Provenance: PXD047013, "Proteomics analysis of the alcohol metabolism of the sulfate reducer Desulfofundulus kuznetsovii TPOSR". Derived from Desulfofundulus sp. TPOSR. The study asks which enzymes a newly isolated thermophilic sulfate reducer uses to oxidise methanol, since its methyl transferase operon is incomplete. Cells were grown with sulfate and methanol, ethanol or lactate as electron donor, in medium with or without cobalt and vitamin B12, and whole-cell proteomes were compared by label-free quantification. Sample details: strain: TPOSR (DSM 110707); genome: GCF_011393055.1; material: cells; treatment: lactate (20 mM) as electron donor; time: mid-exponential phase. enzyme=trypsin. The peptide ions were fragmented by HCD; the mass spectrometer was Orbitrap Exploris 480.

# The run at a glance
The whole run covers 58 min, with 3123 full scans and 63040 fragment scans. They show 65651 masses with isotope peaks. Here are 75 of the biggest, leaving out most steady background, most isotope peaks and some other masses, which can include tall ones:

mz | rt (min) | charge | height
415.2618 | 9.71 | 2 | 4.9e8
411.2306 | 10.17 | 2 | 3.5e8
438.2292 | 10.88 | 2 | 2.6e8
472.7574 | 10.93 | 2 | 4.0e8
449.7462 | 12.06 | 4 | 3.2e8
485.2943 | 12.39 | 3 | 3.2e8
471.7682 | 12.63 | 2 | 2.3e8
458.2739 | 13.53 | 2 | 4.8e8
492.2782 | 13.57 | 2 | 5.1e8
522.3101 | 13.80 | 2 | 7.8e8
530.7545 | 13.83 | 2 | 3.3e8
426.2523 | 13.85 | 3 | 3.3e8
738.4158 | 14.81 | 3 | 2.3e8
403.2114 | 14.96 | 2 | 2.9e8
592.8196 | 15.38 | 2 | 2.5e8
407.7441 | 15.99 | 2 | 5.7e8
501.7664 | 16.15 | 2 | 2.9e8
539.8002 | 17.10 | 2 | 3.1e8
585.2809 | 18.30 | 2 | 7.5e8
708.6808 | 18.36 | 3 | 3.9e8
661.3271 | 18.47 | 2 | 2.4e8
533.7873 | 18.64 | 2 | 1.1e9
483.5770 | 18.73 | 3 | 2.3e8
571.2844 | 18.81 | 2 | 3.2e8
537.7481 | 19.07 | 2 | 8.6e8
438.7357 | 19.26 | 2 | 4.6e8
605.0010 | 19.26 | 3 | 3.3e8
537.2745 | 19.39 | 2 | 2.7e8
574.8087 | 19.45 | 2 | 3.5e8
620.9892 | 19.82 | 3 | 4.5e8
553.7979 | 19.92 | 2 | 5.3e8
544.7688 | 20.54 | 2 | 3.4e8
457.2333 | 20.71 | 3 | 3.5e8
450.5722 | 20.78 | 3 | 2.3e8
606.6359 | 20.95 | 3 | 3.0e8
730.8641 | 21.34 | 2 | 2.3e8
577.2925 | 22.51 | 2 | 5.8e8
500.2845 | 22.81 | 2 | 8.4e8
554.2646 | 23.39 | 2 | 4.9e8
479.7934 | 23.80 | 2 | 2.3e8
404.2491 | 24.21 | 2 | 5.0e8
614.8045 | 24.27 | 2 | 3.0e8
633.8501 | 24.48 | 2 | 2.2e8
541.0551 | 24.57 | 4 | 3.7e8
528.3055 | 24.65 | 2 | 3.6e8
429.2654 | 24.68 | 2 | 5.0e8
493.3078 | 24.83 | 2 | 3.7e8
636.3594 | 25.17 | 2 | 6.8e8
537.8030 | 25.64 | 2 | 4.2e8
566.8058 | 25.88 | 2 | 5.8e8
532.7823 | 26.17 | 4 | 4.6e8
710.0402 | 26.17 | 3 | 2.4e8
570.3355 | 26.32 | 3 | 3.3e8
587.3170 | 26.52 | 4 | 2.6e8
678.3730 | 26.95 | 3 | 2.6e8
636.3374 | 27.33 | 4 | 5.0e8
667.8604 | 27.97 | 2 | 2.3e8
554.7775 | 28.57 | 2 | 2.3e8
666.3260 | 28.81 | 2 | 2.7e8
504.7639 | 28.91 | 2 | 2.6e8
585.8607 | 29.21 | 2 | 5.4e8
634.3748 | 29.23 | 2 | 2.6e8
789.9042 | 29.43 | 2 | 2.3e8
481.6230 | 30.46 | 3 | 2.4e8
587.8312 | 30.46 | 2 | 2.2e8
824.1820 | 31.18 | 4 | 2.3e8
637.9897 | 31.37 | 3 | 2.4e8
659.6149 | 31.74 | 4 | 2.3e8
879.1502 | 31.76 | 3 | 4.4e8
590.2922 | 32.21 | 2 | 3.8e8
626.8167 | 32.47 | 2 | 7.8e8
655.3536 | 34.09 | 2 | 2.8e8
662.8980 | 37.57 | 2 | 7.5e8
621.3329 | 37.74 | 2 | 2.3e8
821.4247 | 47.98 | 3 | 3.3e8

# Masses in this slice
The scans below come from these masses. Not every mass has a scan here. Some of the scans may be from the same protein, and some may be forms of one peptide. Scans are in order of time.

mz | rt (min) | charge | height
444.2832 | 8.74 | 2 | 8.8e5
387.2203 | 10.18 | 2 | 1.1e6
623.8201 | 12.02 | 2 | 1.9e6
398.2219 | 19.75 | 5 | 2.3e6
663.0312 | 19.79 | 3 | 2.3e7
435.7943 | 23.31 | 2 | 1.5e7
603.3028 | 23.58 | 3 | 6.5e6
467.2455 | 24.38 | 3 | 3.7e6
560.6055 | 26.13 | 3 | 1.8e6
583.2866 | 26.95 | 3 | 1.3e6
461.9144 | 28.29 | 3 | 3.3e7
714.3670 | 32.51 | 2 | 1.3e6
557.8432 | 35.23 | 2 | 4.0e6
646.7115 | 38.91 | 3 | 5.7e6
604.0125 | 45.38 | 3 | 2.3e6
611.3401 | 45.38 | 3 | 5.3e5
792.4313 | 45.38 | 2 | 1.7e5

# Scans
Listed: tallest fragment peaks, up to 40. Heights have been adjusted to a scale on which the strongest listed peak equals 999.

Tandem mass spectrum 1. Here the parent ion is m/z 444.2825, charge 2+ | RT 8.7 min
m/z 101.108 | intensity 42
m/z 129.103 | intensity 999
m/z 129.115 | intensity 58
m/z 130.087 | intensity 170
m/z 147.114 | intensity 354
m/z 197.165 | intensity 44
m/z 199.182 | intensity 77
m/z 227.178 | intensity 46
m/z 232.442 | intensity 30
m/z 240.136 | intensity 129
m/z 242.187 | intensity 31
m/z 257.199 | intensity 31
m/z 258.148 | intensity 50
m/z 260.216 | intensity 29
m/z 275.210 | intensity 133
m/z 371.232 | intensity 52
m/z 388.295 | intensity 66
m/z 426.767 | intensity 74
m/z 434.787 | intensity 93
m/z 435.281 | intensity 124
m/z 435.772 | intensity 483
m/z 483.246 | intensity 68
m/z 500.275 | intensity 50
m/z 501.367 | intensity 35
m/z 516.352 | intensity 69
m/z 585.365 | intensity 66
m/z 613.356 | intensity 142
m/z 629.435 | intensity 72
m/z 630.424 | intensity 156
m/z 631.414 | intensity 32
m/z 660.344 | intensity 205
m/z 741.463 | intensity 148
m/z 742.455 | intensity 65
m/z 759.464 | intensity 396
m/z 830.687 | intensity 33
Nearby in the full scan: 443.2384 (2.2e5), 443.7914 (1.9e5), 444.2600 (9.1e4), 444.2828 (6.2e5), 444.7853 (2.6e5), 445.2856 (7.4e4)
Candidate peptides:
1) KEELLKK, probability 99%
Matched peaks:
ion	m/z
y1	147.114
y2	275.210
y3	388.295
y5	630.424
y6	759.464
b2	258.148
b4	500.275
b5	613.356
b6	741.463
b6++	371.232
y1-H2O	129.103
y1-NH3	130.087
y2-H2O	257.199
b2-H2O	240.136
b4-NH3	483.246
a1	101.108
a5	585.365
precursor-H2O++	435.281
precursor-NH3++	435.772
internal LL-CO	199.182
internal LL	227.178
internal LK	242.187

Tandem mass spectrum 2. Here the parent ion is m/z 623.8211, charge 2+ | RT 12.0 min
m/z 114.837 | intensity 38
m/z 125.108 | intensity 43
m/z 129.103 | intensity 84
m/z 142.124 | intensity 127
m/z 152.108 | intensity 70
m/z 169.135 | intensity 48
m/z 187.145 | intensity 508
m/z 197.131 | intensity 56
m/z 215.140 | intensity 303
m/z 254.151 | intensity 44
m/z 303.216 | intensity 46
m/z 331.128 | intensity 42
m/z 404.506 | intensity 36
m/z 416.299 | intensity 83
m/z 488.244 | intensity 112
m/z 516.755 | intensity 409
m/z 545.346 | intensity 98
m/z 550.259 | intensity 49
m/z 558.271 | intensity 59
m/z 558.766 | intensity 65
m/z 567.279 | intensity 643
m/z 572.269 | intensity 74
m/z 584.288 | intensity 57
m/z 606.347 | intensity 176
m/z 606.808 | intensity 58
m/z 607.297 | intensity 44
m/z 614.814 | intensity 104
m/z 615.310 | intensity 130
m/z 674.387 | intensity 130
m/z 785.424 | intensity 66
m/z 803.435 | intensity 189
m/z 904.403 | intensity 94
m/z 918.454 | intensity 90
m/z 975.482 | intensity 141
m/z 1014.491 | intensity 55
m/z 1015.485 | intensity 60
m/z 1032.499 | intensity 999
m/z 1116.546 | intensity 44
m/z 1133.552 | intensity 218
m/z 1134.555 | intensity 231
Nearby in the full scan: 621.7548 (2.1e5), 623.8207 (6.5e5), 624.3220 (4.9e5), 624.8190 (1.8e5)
Candidate peptides:
1) LTGGDEEELRK, probability 99%
Matched peaks:
ion	m/z
y2	303.216
y3	416.299
y4	545.346
y5	674.387
y6	803.435
y7	918.454
y8	975.482
y8++	488.244
y9	1032.499
y9++	516.755
y10	1133.552
y10++	567.279
b2	215.140
y1-H2O	129.103
y6-H2O	785.424
y9-H2O	1014.491
y9-NH3	1015.485
y10-H2O++	558.271
y10-NH3++	558.766
b2-H2O	197.131
b3-H2O	254.151
a2	187.145
precursor-H2O++	614.814
precursor-NH3++	615.310
internal TGGD	331.128
y10 M+1	1134.555

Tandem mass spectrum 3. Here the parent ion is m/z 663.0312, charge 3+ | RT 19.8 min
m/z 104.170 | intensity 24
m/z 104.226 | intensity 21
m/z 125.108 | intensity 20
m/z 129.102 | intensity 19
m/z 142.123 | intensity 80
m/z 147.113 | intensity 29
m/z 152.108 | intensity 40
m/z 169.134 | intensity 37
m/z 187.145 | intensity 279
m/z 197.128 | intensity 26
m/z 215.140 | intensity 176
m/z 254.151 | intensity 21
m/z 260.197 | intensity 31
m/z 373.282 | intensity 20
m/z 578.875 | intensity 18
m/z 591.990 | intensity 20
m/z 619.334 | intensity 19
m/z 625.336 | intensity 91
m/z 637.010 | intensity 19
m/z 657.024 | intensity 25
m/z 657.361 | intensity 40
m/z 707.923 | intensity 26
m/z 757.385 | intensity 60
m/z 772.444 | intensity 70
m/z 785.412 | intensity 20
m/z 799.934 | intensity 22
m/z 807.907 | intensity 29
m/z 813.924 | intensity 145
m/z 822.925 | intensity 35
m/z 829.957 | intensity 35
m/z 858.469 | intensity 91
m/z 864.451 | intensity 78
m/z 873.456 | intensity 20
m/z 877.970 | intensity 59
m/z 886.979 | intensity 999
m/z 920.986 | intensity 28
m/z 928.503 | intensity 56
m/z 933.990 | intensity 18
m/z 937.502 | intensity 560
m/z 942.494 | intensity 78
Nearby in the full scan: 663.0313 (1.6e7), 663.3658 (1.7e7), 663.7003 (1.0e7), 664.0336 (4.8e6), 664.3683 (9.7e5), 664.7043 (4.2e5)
Relative to scan 2, this peptide measures about 740.44 Da heavier. The peaks in common include that scan's b2. Moved by the same mass, divided by the ion's charge: scan 2's y8++ to 858.469 (y14++ here), y9++ to 886.979 (y15++ here), y10++ to 937.502 (y16++ here).
Candidate peptides:
1) LTGGDEEELRKKEELLK, probability 99%
Matched peaks:
ion	m/z
y1	147.113
y2	260.197
y3	373.282
y3++	187.145
y9++	578.875
y11++	707.923
y12++	772.444
y13++	829.957
y14++	858.469
y15++	886.979
y16++	937.502
y16+++	625.336
b2	215.140
b14++	807.907
b15++	864.451
b16++	920.986
y1-H2O	129.102
y15-H2O++	877.970
y16-H2O++	928.503
b2-H2O	197.128
b3-H2O	254.151
precursor-H2O+++	657.024
precursor-NH3+++	657.361

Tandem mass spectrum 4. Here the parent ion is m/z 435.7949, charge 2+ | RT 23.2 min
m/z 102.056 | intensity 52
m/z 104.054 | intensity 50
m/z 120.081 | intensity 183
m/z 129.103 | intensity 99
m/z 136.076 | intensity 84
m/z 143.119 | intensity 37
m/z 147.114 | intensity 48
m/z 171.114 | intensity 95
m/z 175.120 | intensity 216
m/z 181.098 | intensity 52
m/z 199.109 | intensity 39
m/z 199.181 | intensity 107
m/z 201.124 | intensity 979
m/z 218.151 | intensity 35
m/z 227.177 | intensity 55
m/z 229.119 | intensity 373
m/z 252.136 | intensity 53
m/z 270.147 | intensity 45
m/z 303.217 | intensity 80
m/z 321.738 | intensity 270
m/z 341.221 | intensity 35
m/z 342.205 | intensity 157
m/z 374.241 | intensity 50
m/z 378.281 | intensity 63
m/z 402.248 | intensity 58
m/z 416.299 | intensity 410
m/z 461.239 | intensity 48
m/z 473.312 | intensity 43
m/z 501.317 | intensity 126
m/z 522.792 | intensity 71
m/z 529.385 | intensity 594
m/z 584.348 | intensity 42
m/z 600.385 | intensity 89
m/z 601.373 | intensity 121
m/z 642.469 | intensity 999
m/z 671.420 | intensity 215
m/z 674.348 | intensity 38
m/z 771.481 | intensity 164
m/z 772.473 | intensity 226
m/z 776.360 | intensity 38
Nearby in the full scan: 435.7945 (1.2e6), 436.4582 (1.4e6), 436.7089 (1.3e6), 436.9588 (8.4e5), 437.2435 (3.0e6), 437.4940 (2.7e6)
Candidate peptides:
1) DILILKR, probability 99%
Matched peaks:
ion	m/z
y1	175.120
y2	303.217
y3	416.299
y4	529.385
y5	642.469
y5++	321.738
y6++	378.281
b2	229.119
b3	342.205
a2	201.124
internal IL-CO	199.181
internal IL	227.177

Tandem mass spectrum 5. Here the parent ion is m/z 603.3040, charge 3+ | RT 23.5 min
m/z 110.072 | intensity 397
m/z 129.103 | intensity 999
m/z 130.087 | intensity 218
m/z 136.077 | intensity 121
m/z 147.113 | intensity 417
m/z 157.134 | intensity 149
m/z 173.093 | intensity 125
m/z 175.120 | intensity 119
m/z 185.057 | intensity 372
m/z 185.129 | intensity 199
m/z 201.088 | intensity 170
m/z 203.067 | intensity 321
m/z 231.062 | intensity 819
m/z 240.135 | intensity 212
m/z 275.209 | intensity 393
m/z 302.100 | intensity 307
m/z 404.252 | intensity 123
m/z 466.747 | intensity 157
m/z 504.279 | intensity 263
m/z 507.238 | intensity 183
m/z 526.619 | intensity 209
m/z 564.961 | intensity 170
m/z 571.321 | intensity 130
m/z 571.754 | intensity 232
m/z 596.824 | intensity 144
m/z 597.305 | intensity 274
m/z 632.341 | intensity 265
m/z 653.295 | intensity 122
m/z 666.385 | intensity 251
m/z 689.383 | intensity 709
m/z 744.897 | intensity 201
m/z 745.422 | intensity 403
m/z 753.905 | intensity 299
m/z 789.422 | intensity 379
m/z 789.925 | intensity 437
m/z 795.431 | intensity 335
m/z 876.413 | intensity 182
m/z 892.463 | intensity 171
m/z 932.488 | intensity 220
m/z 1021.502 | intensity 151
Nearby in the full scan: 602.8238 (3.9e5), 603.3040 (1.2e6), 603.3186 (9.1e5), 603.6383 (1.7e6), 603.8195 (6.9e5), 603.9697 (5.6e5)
Candidate peptides:
1) DDAEGKFLHEYVEKK, probability 99%
Matched peaks:
ion	m/z
y1	147.113
y2	275.209
y3	404.252
y5	666.385
y6	795.431
y7	932.488
y7++	466.747
y9++	596.824
y11++	689.383
y12++	753.905
y13++	789.422
y13+++	526.619
y14+++	564.961
b2	231.062
b3	302.100
b8	876.413
b9++	507.238
b11++	653.295
y1-H2O	129.103
y1-NH3	130.087
y12-H2O++	744.897
a2	203.067
precursor-H2O+++	597.305
internal AE-CO	173.093
internal AE	201.088
immonium H	110.072
immonium Y	136.077
y13++ M+1	789.925

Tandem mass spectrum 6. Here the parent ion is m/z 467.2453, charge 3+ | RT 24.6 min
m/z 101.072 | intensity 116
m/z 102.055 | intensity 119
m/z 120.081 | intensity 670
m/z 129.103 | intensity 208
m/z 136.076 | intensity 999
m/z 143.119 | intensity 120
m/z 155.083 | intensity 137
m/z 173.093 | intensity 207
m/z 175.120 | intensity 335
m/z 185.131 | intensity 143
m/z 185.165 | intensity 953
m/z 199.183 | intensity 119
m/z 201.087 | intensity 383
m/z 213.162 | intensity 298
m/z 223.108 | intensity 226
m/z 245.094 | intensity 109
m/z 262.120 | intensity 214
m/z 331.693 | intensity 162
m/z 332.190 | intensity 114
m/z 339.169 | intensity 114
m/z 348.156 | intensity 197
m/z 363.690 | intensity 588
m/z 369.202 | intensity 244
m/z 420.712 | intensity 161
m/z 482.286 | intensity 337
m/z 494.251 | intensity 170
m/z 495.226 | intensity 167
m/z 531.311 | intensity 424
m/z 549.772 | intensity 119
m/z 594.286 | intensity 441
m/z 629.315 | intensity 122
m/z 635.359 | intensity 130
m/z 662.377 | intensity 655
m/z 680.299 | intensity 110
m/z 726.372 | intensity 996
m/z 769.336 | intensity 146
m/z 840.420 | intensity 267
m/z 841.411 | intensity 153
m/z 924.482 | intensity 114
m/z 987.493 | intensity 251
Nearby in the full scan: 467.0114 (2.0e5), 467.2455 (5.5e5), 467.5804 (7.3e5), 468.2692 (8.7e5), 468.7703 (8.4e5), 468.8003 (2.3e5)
Candidate peptides:
1) VLAEFNPM[Oxidation]LGHR, probability 99%
Matched peaks:
ion	m/z
y1	175.120
y3	369.202
y4	482.286
y5	629.315
y6	726.372
y6++	363.690
y7	840.420
y7++	420.712
y8	987.493
y8++	494.251
y10++	594.286
b2	213.162
y6-CH4SO	662.377
y6-CH4SO++	331.693
y9-H2O++	549.772
a2	185.165
internal AE-CO	173.093
internal LA	185.131
internal AE	201.087
internal FN	262.120
internal AEF	348.156
immonium E	102.055
immonium F	120.081

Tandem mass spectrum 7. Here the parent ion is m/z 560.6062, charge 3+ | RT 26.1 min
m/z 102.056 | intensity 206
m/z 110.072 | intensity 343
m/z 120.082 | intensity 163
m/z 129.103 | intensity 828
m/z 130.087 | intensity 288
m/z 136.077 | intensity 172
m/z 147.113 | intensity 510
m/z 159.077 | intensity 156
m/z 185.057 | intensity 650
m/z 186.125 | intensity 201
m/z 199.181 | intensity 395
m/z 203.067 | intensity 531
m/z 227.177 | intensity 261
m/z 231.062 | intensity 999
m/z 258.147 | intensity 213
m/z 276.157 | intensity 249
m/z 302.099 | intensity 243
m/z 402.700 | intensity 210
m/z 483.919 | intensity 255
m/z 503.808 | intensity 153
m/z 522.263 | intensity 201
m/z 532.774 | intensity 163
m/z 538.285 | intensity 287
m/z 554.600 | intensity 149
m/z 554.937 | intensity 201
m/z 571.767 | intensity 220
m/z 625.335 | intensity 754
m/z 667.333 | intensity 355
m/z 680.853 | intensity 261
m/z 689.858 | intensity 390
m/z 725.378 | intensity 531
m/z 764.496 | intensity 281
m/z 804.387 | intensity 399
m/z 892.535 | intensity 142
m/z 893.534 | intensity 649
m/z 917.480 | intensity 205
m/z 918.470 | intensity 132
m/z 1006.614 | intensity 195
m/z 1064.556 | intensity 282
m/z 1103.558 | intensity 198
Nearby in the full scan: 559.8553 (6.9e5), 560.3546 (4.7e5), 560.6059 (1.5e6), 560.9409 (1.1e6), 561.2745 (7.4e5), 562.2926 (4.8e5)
Relative to scan 5, this peptide measures about 128.09 Da lighter. Shared peaks include that scan's b2, b3 and y1. Moved by the same mass, divided by the ion's charge: scan 5's y3 to 276.157 (y2 here), y5 to 538.285 (y4 here), y6 to 667.333 (y5 here), y7 to 804.387 (y6 here), y7++ to 402.700 (y6++ here).
Candidate peptides:
1) DDAEGKFLHEYVEK, probability 99%
Matched peaks:
ion	m/z
y1	147.113
y2	276.157
y4	538.285
y5	667.333
y6	804.387
y6++	402.700
y7	917.480
y8	1064.556
y8++	532.774
y10++	625.335
y11++	689.858
y12++	725.378
y12+++	483.919
y13+++	522.263
b2	231.062
b3	302.099
b10++	571.767
y1-H2O	129.103
y1-NH3	130.087
y2-H2O	258.147
y11-H2O++	680.853
a2	203.067
precursor-H2O+++	554.600
precursor-NH3+++	554.937
internal GK	186.125
immonium E	102.056
immonium H	110.072
immonium F	120.082
immonium Y	136.077

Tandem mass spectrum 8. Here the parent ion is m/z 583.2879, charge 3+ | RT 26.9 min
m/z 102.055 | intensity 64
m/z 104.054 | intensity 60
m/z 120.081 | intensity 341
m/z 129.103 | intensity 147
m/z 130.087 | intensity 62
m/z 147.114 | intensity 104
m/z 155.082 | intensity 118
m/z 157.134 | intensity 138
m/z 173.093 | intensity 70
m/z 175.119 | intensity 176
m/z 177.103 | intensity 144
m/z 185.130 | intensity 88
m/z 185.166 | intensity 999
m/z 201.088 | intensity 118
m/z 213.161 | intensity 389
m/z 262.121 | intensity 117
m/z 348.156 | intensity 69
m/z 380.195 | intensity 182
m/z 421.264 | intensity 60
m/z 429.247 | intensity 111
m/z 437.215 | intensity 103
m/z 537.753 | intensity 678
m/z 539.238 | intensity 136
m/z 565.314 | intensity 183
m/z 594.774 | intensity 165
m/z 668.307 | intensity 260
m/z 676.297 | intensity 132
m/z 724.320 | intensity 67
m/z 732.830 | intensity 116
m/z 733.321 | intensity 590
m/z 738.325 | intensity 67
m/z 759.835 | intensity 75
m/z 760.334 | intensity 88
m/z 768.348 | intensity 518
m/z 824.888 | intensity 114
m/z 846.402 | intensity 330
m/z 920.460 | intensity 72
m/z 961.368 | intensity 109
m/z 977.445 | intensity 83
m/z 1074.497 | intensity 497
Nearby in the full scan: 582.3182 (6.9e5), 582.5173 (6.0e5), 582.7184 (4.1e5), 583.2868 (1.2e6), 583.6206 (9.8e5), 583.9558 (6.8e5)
Against scan 6, the neutral mass is about 348.13 Da heavier. The peaks in common include that scan's b2 and y1. Shifted by that mass, divided by the ion's charge: that scan's y5 to 977.445 (y8 here), y6 to 1074.497 (y9 here), y6++ to 537.753 (y9++ here), y7++ to 594.774 (y10++ here), y8++ to 668.307 (y11++ here).
Candidate peptides:
1) VLAEFNPMLGHRGC[Trioxidation]R, probability 85%
Matched peaks:
ion	m/z
y1	175.119
y4	539.238
y5	676.297
y6	733.321
y7	846.402
y8	977.445
y9	1074.497
y9++	537.753
y10++	594.774
y11++	668.307
y12++	732.830
y13++	768.348
y14++	824.888
b2	213.161
y12-NH3++	724.320
y13-NH3++	759.835
a2	185.166
internal LA-CO	157.134
internal AE-CO	173.093
internal LA	185.130
internal AE	201.088
internal FN	262.121
internal AEF	348.156
immonium E	102.055
immonium M	104.054
immonium F	120.081
y13-NH3++ M+1	760.334

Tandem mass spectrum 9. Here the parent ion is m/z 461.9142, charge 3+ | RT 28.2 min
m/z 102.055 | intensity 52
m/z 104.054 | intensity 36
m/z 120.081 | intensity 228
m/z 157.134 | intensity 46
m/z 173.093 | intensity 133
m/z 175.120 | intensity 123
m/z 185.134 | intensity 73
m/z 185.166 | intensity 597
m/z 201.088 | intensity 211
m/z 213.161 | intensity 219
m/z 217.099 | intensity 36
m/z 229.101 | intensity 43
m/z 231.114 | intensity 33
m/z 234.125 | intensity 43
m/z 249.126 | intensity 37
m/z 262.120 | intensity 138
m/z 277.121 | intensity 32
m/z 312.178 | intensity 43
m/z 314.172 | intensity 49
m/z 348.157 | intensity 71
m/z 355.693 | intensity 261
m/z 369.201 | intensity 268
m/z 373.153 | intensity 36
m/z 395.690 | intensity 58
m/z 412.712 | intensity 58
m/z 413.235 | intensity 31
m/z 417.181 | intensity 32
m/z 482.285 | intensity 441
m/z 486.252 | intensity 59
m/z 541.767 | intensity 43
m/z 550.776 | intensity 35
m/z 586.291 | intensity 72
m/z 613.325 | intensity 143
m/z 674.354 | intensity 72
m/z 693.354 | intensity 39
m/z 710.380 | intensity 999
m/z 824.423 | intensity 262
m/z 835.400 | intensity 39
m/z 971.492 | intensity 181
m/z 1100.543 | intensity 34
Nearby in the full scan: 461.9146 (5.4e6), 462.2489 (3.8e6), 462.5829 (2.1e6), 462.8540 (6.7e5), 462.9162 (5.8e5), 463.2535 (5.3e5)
Compared with scan 6, the neutral mass is about 15.99 Da lighter. Recurring here: that scan's b2, y1, y3 and y4. Moved by the same mass, divided by the ion's charge: scan 6's y5 to 613.325, y6 to 710.380, y6++ to 355.693, y7 to 824.423, y7++ to 412.712.
Candidate peptides:
1) VLAEFNPMLGHR, probability 99%
Matched peaks:
ion	m/z
y1	175.120
y2	312.178
y3	369.201
y4	482.285
y5	613.325
y6	710.380
y6++	355.693
y7	824.423
y7++	412.712
y8	971.492
y8++	486.252
y9	1100.543
y9++	550.776
y10++	586.291
b2	213.161
b6	674.354
y6-NH3	693.354
y9-H2O++	541.767
a2	185.166
internal AE-CO	173.093
internal AE	201.088
internal PM	229.101
internal FN-CO	234.125
internal EF-CO	249.126
internal FN	262.120
internal EF	277.121
internal LAE	314.172
internal AEF	348.157
immonium E	102.055
immonium M	104.054
immonium F	120.081

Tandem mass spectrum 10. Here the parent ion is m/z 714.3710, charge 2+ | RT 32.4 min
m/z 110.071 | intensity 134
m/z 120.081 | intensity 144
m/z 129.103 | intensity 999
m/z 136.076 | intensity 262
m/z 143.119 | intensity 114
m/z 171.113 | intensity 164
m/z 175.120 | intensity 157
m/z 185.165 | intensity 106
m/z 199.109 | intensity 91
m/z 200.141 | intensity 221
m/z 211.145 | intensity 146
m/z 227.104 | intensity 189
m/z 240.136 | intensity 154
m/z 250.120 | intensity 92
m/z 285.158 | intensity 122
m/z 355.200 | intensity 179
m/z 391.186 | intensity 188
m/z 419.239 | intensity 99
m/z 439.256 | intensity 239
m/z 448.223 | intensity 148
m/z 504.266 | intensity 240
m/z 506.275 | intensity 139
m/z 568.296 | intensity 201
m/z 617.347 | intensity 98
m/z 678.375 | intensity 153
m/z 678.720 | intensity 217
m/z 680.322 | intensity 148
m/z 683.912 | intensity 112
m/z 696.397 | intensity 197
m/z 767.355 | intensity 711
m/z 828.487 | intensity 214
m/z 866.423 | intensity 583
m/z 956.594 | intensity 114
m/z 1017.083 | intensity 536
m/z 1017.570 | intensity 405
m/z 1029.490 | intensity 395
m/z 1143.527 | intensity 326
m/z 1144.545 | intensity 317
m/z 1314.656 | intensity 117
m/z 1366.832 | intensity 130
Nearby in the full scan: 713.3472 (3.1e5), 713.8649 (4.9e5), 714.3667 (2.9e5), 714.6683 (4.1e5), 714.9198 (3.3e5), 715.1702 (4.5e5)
Candidate peptides:
1) IGLNYVSC[Propionamide]SPFR via the M+1 peak, probability 90%
Matched peaks:
ion	m/z
y1	175.120
y3	419.239
y4	506.275
y5	680.322
y6	767.355
y7	866.423
y8	1029.490
y9	1143.527
b2	171.113
a2	143.119
internal GLN	285.158
internal GLNY	448.223
immonium F	120.081
immonium Y	136.076

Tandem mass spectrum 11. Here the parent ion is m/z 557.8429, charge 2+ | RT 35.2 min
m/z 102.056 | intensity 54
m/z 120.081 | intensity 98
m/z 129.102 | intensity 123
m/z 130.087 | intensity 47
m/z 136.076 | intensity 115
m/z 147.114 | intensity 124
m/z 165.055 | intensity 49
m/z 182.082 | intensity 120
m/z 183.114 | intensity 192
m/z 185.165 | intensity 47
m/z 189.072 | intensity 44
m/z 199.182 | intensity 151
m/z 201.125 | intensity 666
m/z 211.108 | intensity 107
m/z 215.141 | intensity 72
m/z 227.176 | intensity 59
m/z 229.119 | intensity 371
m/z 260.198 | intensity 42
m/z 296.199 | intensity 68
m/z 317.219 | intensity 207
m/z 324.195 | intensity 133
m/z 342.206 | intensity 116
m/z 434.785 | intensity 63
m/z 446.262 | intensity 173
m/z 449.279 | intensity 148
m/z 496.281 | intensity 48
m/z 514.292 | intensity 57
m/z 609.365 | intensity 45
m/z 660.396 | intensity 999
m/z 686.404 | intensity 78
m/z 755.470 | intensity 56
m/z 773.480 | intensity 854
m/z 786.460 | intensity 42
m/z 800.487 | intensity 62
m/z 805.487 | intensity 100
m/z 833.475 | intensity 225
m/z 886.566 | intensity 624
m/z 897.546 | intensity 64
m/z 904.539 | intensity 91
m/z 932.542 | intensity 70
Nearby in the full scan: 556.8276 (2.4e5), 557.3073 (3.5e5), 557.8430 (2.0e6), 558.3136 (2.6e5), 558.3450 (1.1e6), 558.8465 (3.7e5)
Candidate peptides:
1) EVILTLEGLK, probability 99%
Matched peaks:
ion	m/z
y1	147.114
y2	260.198
y3	317.219
y4	446.262
y6	660.396
y7	773.480
y8	886.566
b2	229.119
b3	342.206
y1-H2O	129.102
y1-NH3	130.087
y7-H2O	755.470
y8-H2O++	434.785
b2-H2O	211.108
b3-H2O	324.195
a1	102.056
a2	201.125
internal IL-CO	199.182
internal LT	215.141
internal IL	227.176

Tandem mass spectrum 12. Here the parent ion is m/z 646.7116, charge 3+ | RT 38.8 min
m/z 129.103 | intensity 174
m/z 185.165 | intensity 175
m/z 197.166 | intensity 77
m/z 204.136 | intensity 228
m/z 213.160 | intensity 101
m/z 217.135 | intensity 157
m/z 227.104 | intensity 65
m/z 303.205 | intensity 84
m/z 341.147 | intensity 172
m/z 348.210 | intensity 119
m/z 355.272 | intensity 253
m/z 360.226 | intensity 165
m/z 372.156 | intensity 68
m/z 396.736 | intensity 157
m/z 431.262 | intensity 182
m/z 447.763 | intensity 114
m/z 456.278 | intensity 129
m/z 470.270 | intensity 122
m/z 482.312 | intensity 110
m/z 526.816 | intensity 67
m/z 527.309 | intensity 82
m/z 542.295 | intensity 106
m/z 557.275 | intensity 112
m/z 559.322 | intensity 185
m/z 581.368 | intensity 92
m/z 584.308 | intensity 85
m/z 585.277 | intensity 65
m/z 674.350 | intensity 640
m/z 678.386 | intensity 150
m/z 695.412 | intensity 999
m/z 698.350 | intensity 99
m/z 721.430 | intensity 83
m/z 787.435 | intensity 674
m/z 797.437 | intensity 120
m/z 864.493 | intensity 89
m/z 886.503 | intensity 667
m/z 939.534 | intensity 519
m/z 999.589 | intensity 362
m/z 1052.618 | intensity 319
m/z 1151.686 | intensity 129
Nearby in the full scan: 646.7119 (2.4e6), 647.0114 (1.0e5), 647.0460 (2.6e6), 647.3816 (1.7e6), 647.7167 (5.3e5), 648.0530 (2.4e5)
Candidate peptides:
1) KILPENPFIVLDQAGVGK, probability 99%
Matched peaks:
ion	m/z
y2	204.136
y3	303.205
y4	360.226
y5	431.262
y6	559.322
y7	674.350
y8	787.435
y9	886.503
y10	999.589
b3	355.272
b5	581.368
b6	695.412
b6++	348.210
b7++	396.736
b8	939.534
b8++	470.270
b9	1052.618
b9++	526.816
b10	1151.686
y1-H2O	129.103
y6-NH3	542.295
b6-NH3	678.386
internal IV-CO	185.165
internal IV	213.160
internal PE	227.104
internal PEN	341.147
internal DQAG	372.156
internal PENPFI	698.350

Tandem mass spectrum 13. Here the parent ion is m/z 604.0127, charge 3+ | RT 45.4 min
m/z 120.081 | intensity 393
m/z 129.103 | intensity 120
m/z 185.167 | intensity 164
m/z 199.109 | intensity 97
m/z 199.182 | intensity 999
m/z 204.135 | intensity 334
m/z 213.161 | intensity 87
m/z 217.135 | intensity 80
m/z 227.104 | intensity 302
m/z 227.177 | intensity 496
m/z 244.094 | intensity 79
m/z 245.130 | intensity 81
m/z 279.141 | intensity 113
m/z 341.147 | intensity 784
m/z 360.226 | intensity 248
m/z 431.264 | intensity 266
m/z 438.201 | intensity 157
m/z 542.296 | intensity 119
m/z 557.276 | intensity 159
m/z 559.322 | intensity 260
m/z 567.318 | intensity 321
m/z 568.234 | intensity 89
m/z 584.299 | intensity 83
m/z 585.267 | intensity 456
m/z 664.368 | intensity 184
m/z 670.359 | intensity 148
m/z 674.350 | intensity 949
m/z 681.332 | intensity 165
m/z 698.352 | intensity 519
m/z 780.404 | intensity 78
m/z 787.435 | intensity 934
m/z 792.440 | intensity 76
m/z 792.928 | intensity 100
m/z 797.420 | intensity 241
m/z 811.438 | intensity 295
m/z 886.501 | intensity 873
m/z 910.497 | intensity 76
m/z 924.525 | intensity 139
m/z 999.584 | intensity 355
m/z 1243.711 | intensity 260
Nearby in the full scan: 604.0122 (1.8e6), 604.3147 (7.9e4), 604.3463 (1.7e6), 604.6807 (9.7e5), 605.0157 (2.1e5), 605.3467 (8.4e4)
Against scan 12, the neutral mass is about 128.10 Da lighter. Shared peaks include that scan's y2, y4, y5, y6, y7, y8, y9 and y10. Moved by the same mass: that scan's b3 to 227.177 (b2 here), b6 to 567.318 (b5 here), b8 to 811.438 (b7 here), b9 to 924.525 (b8 here).
Candidate peptides:
1) ILPENPFIVLDQAGVGK, probability 99%
Matched peaks:
ion	m/z
y2	204.135
y4	360.226
y5	431.264
y6	559.322
y7	674.350
y8	787.435
y9	886.501
y10	999.584
y12	1243.711
b2	227.177
b5	567.318
b6	664.368
b7	811.438
b8	924.525
y1-H2O	129.103
y6-NH3	542.296
a2	199.182
internal IV-CO	185.167
internal PE-CO	199.109
internal IV	213.161
internal PF-CO	217.135
internal PE	227.104
internal EN	244.094
internal PF	245.130
internal PEN	341.147
internal PENP	438.201
internal PENPF	585.267
internal PENPFI	698.352
immonium F	120.081

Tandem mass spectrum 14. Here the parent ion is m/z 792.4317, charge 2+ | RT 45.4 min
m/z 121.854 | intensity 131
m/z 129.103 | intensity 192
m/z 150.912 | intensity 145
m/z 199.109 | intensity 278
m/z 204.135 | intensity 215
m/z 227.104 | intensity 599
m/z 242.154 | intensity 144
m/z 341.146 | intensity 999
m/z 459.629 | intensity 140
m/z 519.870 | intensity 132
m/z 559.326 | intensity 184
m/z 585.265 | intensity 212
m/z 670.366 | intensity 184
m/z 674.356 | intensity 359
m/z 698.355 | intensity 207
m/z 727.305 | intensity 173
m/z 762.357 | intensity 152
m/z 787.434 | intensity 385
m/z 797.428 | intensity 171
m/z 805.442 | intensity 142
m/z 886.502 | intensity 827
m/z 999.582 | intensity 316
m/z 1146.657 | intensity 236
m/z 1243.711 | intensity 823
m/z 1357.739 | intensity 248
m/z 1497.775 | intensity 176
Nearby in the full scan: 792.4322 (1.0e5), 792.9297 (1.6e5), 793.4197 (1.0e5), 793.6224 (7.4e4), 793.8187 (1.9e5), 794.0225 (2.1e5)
Relative to scan 13, the neutral mass is about 226.17 Da lighter. The two peak together, so the shorter may have broken off the longer in the ion source. The peaks in common include scan 13's y2, y6, y7, y8, y9, y10 and y12. Shifted by that mass: that scan's b5 to 341.146 (b3 here), b7 to 585.265 (b5 here), b8 to 698.355 (b6 here).
Candidate peptides:
1) PENPFIVLDQAGVGK, probability 99%
Matched peaks:
ion	m/z
y2	204.135
y6	559.326
y7	674.356
y8	787.434
y9	886.502
y10	999.582
y11	1146.657
y12	1243.711
y13	1357.739
b2	227.104
b3	341.146
b5	585.265
b6	698.355
b7	797.428
y1-H2O	129.103
y13-H2O++	670.366
a2	199.109

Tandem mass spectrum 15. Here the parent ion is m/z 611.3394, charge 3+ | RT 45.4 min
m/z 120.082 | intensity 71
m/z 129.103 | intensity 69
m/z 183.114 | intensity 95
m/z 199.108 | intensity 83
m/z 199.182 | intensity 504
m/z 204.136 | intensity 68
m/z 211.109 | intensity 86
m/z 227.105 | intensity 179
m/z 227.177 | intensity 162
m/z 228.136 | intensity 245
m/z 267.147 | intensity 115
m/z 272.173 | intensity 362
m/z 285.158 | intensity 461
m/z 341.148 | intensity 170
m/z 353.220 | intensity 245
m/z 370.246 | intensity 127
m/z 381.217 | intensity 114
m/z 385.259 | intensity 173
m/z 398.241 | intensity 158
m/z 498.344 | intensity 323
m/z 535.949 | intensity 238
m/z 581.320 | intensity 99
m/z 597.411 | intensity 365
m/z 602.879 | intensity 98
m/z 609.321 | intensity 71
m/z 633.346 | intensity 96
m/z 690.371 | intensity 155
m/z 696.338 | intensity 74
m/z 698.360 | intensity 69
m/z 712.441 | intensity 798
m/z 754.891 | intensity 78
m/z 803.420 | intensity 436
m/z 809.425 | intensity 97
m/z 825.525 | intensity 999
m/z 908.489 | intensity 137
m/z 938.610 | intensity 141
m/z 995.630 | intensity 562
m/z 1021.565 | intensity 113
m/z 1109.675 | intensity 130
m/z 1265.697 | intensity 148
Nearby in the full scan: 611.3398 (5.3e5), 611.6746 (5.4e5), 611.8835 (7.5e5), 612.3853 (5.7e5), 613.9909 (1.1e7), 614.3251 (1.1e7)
Against scan 13, the neutral mass is about 21.98 Da heavier. Recurring here: that scan's b2 and y2. Moved by the same mass: scan 13's y7 to 696.338, y8 to 809.425, y9 to 908.489, y10 to 1021.565, y12 to 1265.697.
Candidate peptides:
1) ILPENPFIVLDQAGVGK, carrying a sodium ion in place of a proton (+21.982 Da) at an undetermined site, probability 90%
Matched peaks:
ion	m/z
y2	204.136
y7	696.338
y8	809.425
y9	908.489
y10	1021.565
y12	1265.697
y12++	633.346
y13++	690.371
y14++	754.891
y15++	803.420
y15+++	535.949
b2	227.177
y1-H2O	129.103
a2	199.182
internal AGV	228.136
internal AGVG	285.158
internal PEN	341.148
internal PENPFI	698.360
immonium F	120.082

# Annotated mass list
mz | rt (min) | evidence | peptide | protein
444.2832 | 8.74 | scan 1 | KEELLKK | Pyruvate, phosphate dikinase (A0A1M6A5N3)
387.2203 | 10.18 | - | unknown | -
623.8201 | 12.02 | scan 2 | LTGGDEEELRK | Pyruvate, phosphate dikinase (A0A1M6A5N3)
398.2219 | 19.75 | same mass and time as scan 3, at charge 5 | LTGGDEEELRKKEELLK | Pyruvate, phosphate dikinase (A0A1M6A5N3)
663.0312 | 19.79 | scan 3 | LTGGDEEELRKKEELLK | Pyruvate, phosphate dikinase (A0A1M6A5N3)
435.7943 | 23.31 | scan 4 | DILILKR | Hypoxanthine phosphoribosyltransferase (A0A1M6IW22)
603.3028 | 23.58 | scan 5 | DDAEGKFLHEYVEKK | Pyruvate, phosphate dikinase (A0A1M6A5N3)
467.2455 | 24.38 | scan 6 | VLAEFNPM[Oxidation]LGHR | Pyruvate, phosphate dikinase (A0A1M6A5N3)
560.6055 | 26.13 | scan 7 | DDAEGKFLHEYVEK | Pyruvate, phosphate dikinase (A0A1M6A5N3)
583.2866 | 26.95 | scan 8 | VLAEFNPMLGHRGC[Trioxidation]R | Pyruvate, phosphate dikinase (A0A1M6A5N3)
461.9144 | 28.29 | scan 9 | VLAEFNPMLGHR | Pyruvate, phosphate dikinase (A0A1M6A5N3)
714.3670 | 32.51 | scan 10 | IGLNYVSC[Propionamide]SPFR via the M+1 peak | Pyruvate, phosphate dikinase (A0A1M6A5N3)
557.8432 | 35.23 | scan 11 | EVILTLEGLK | greA
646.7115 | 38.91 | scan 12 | KILPENPFIVLDQAGVGK | Pyruvate, phosphate dikinase (A0A1M6A5N3)
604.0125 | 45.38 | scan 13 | ILPENPFIVLDQAGVGK | Pyruvate, phosphate dikinase (A0A1M6A5N3)
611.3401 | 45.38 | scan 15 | ILPENPFIVLDQAGVGK + a sodium ion in place of a proton (+21.982 Da) (site open) | Pyruvate, phosphate dikinase (A0A1M6A5N3)
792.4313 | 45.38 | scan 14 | PENPFIVLDQAGVGK | Pyruvate, phosphate dikinase (A0A1M6A5N3)

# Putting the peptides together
- Scans 1, 2, 3, 5, 6, 7, 8, 9, 10, 12, 13, 14 and 15: 11 peptides of Pyruvate, phosphate dikinase (SAMN02745219_00017, A0A1M6A5N3, Desulfofundulus thermosubterraneus). These scans cover residues 640-657, 660-674, 785-816 and 853-864 of its 880 residues.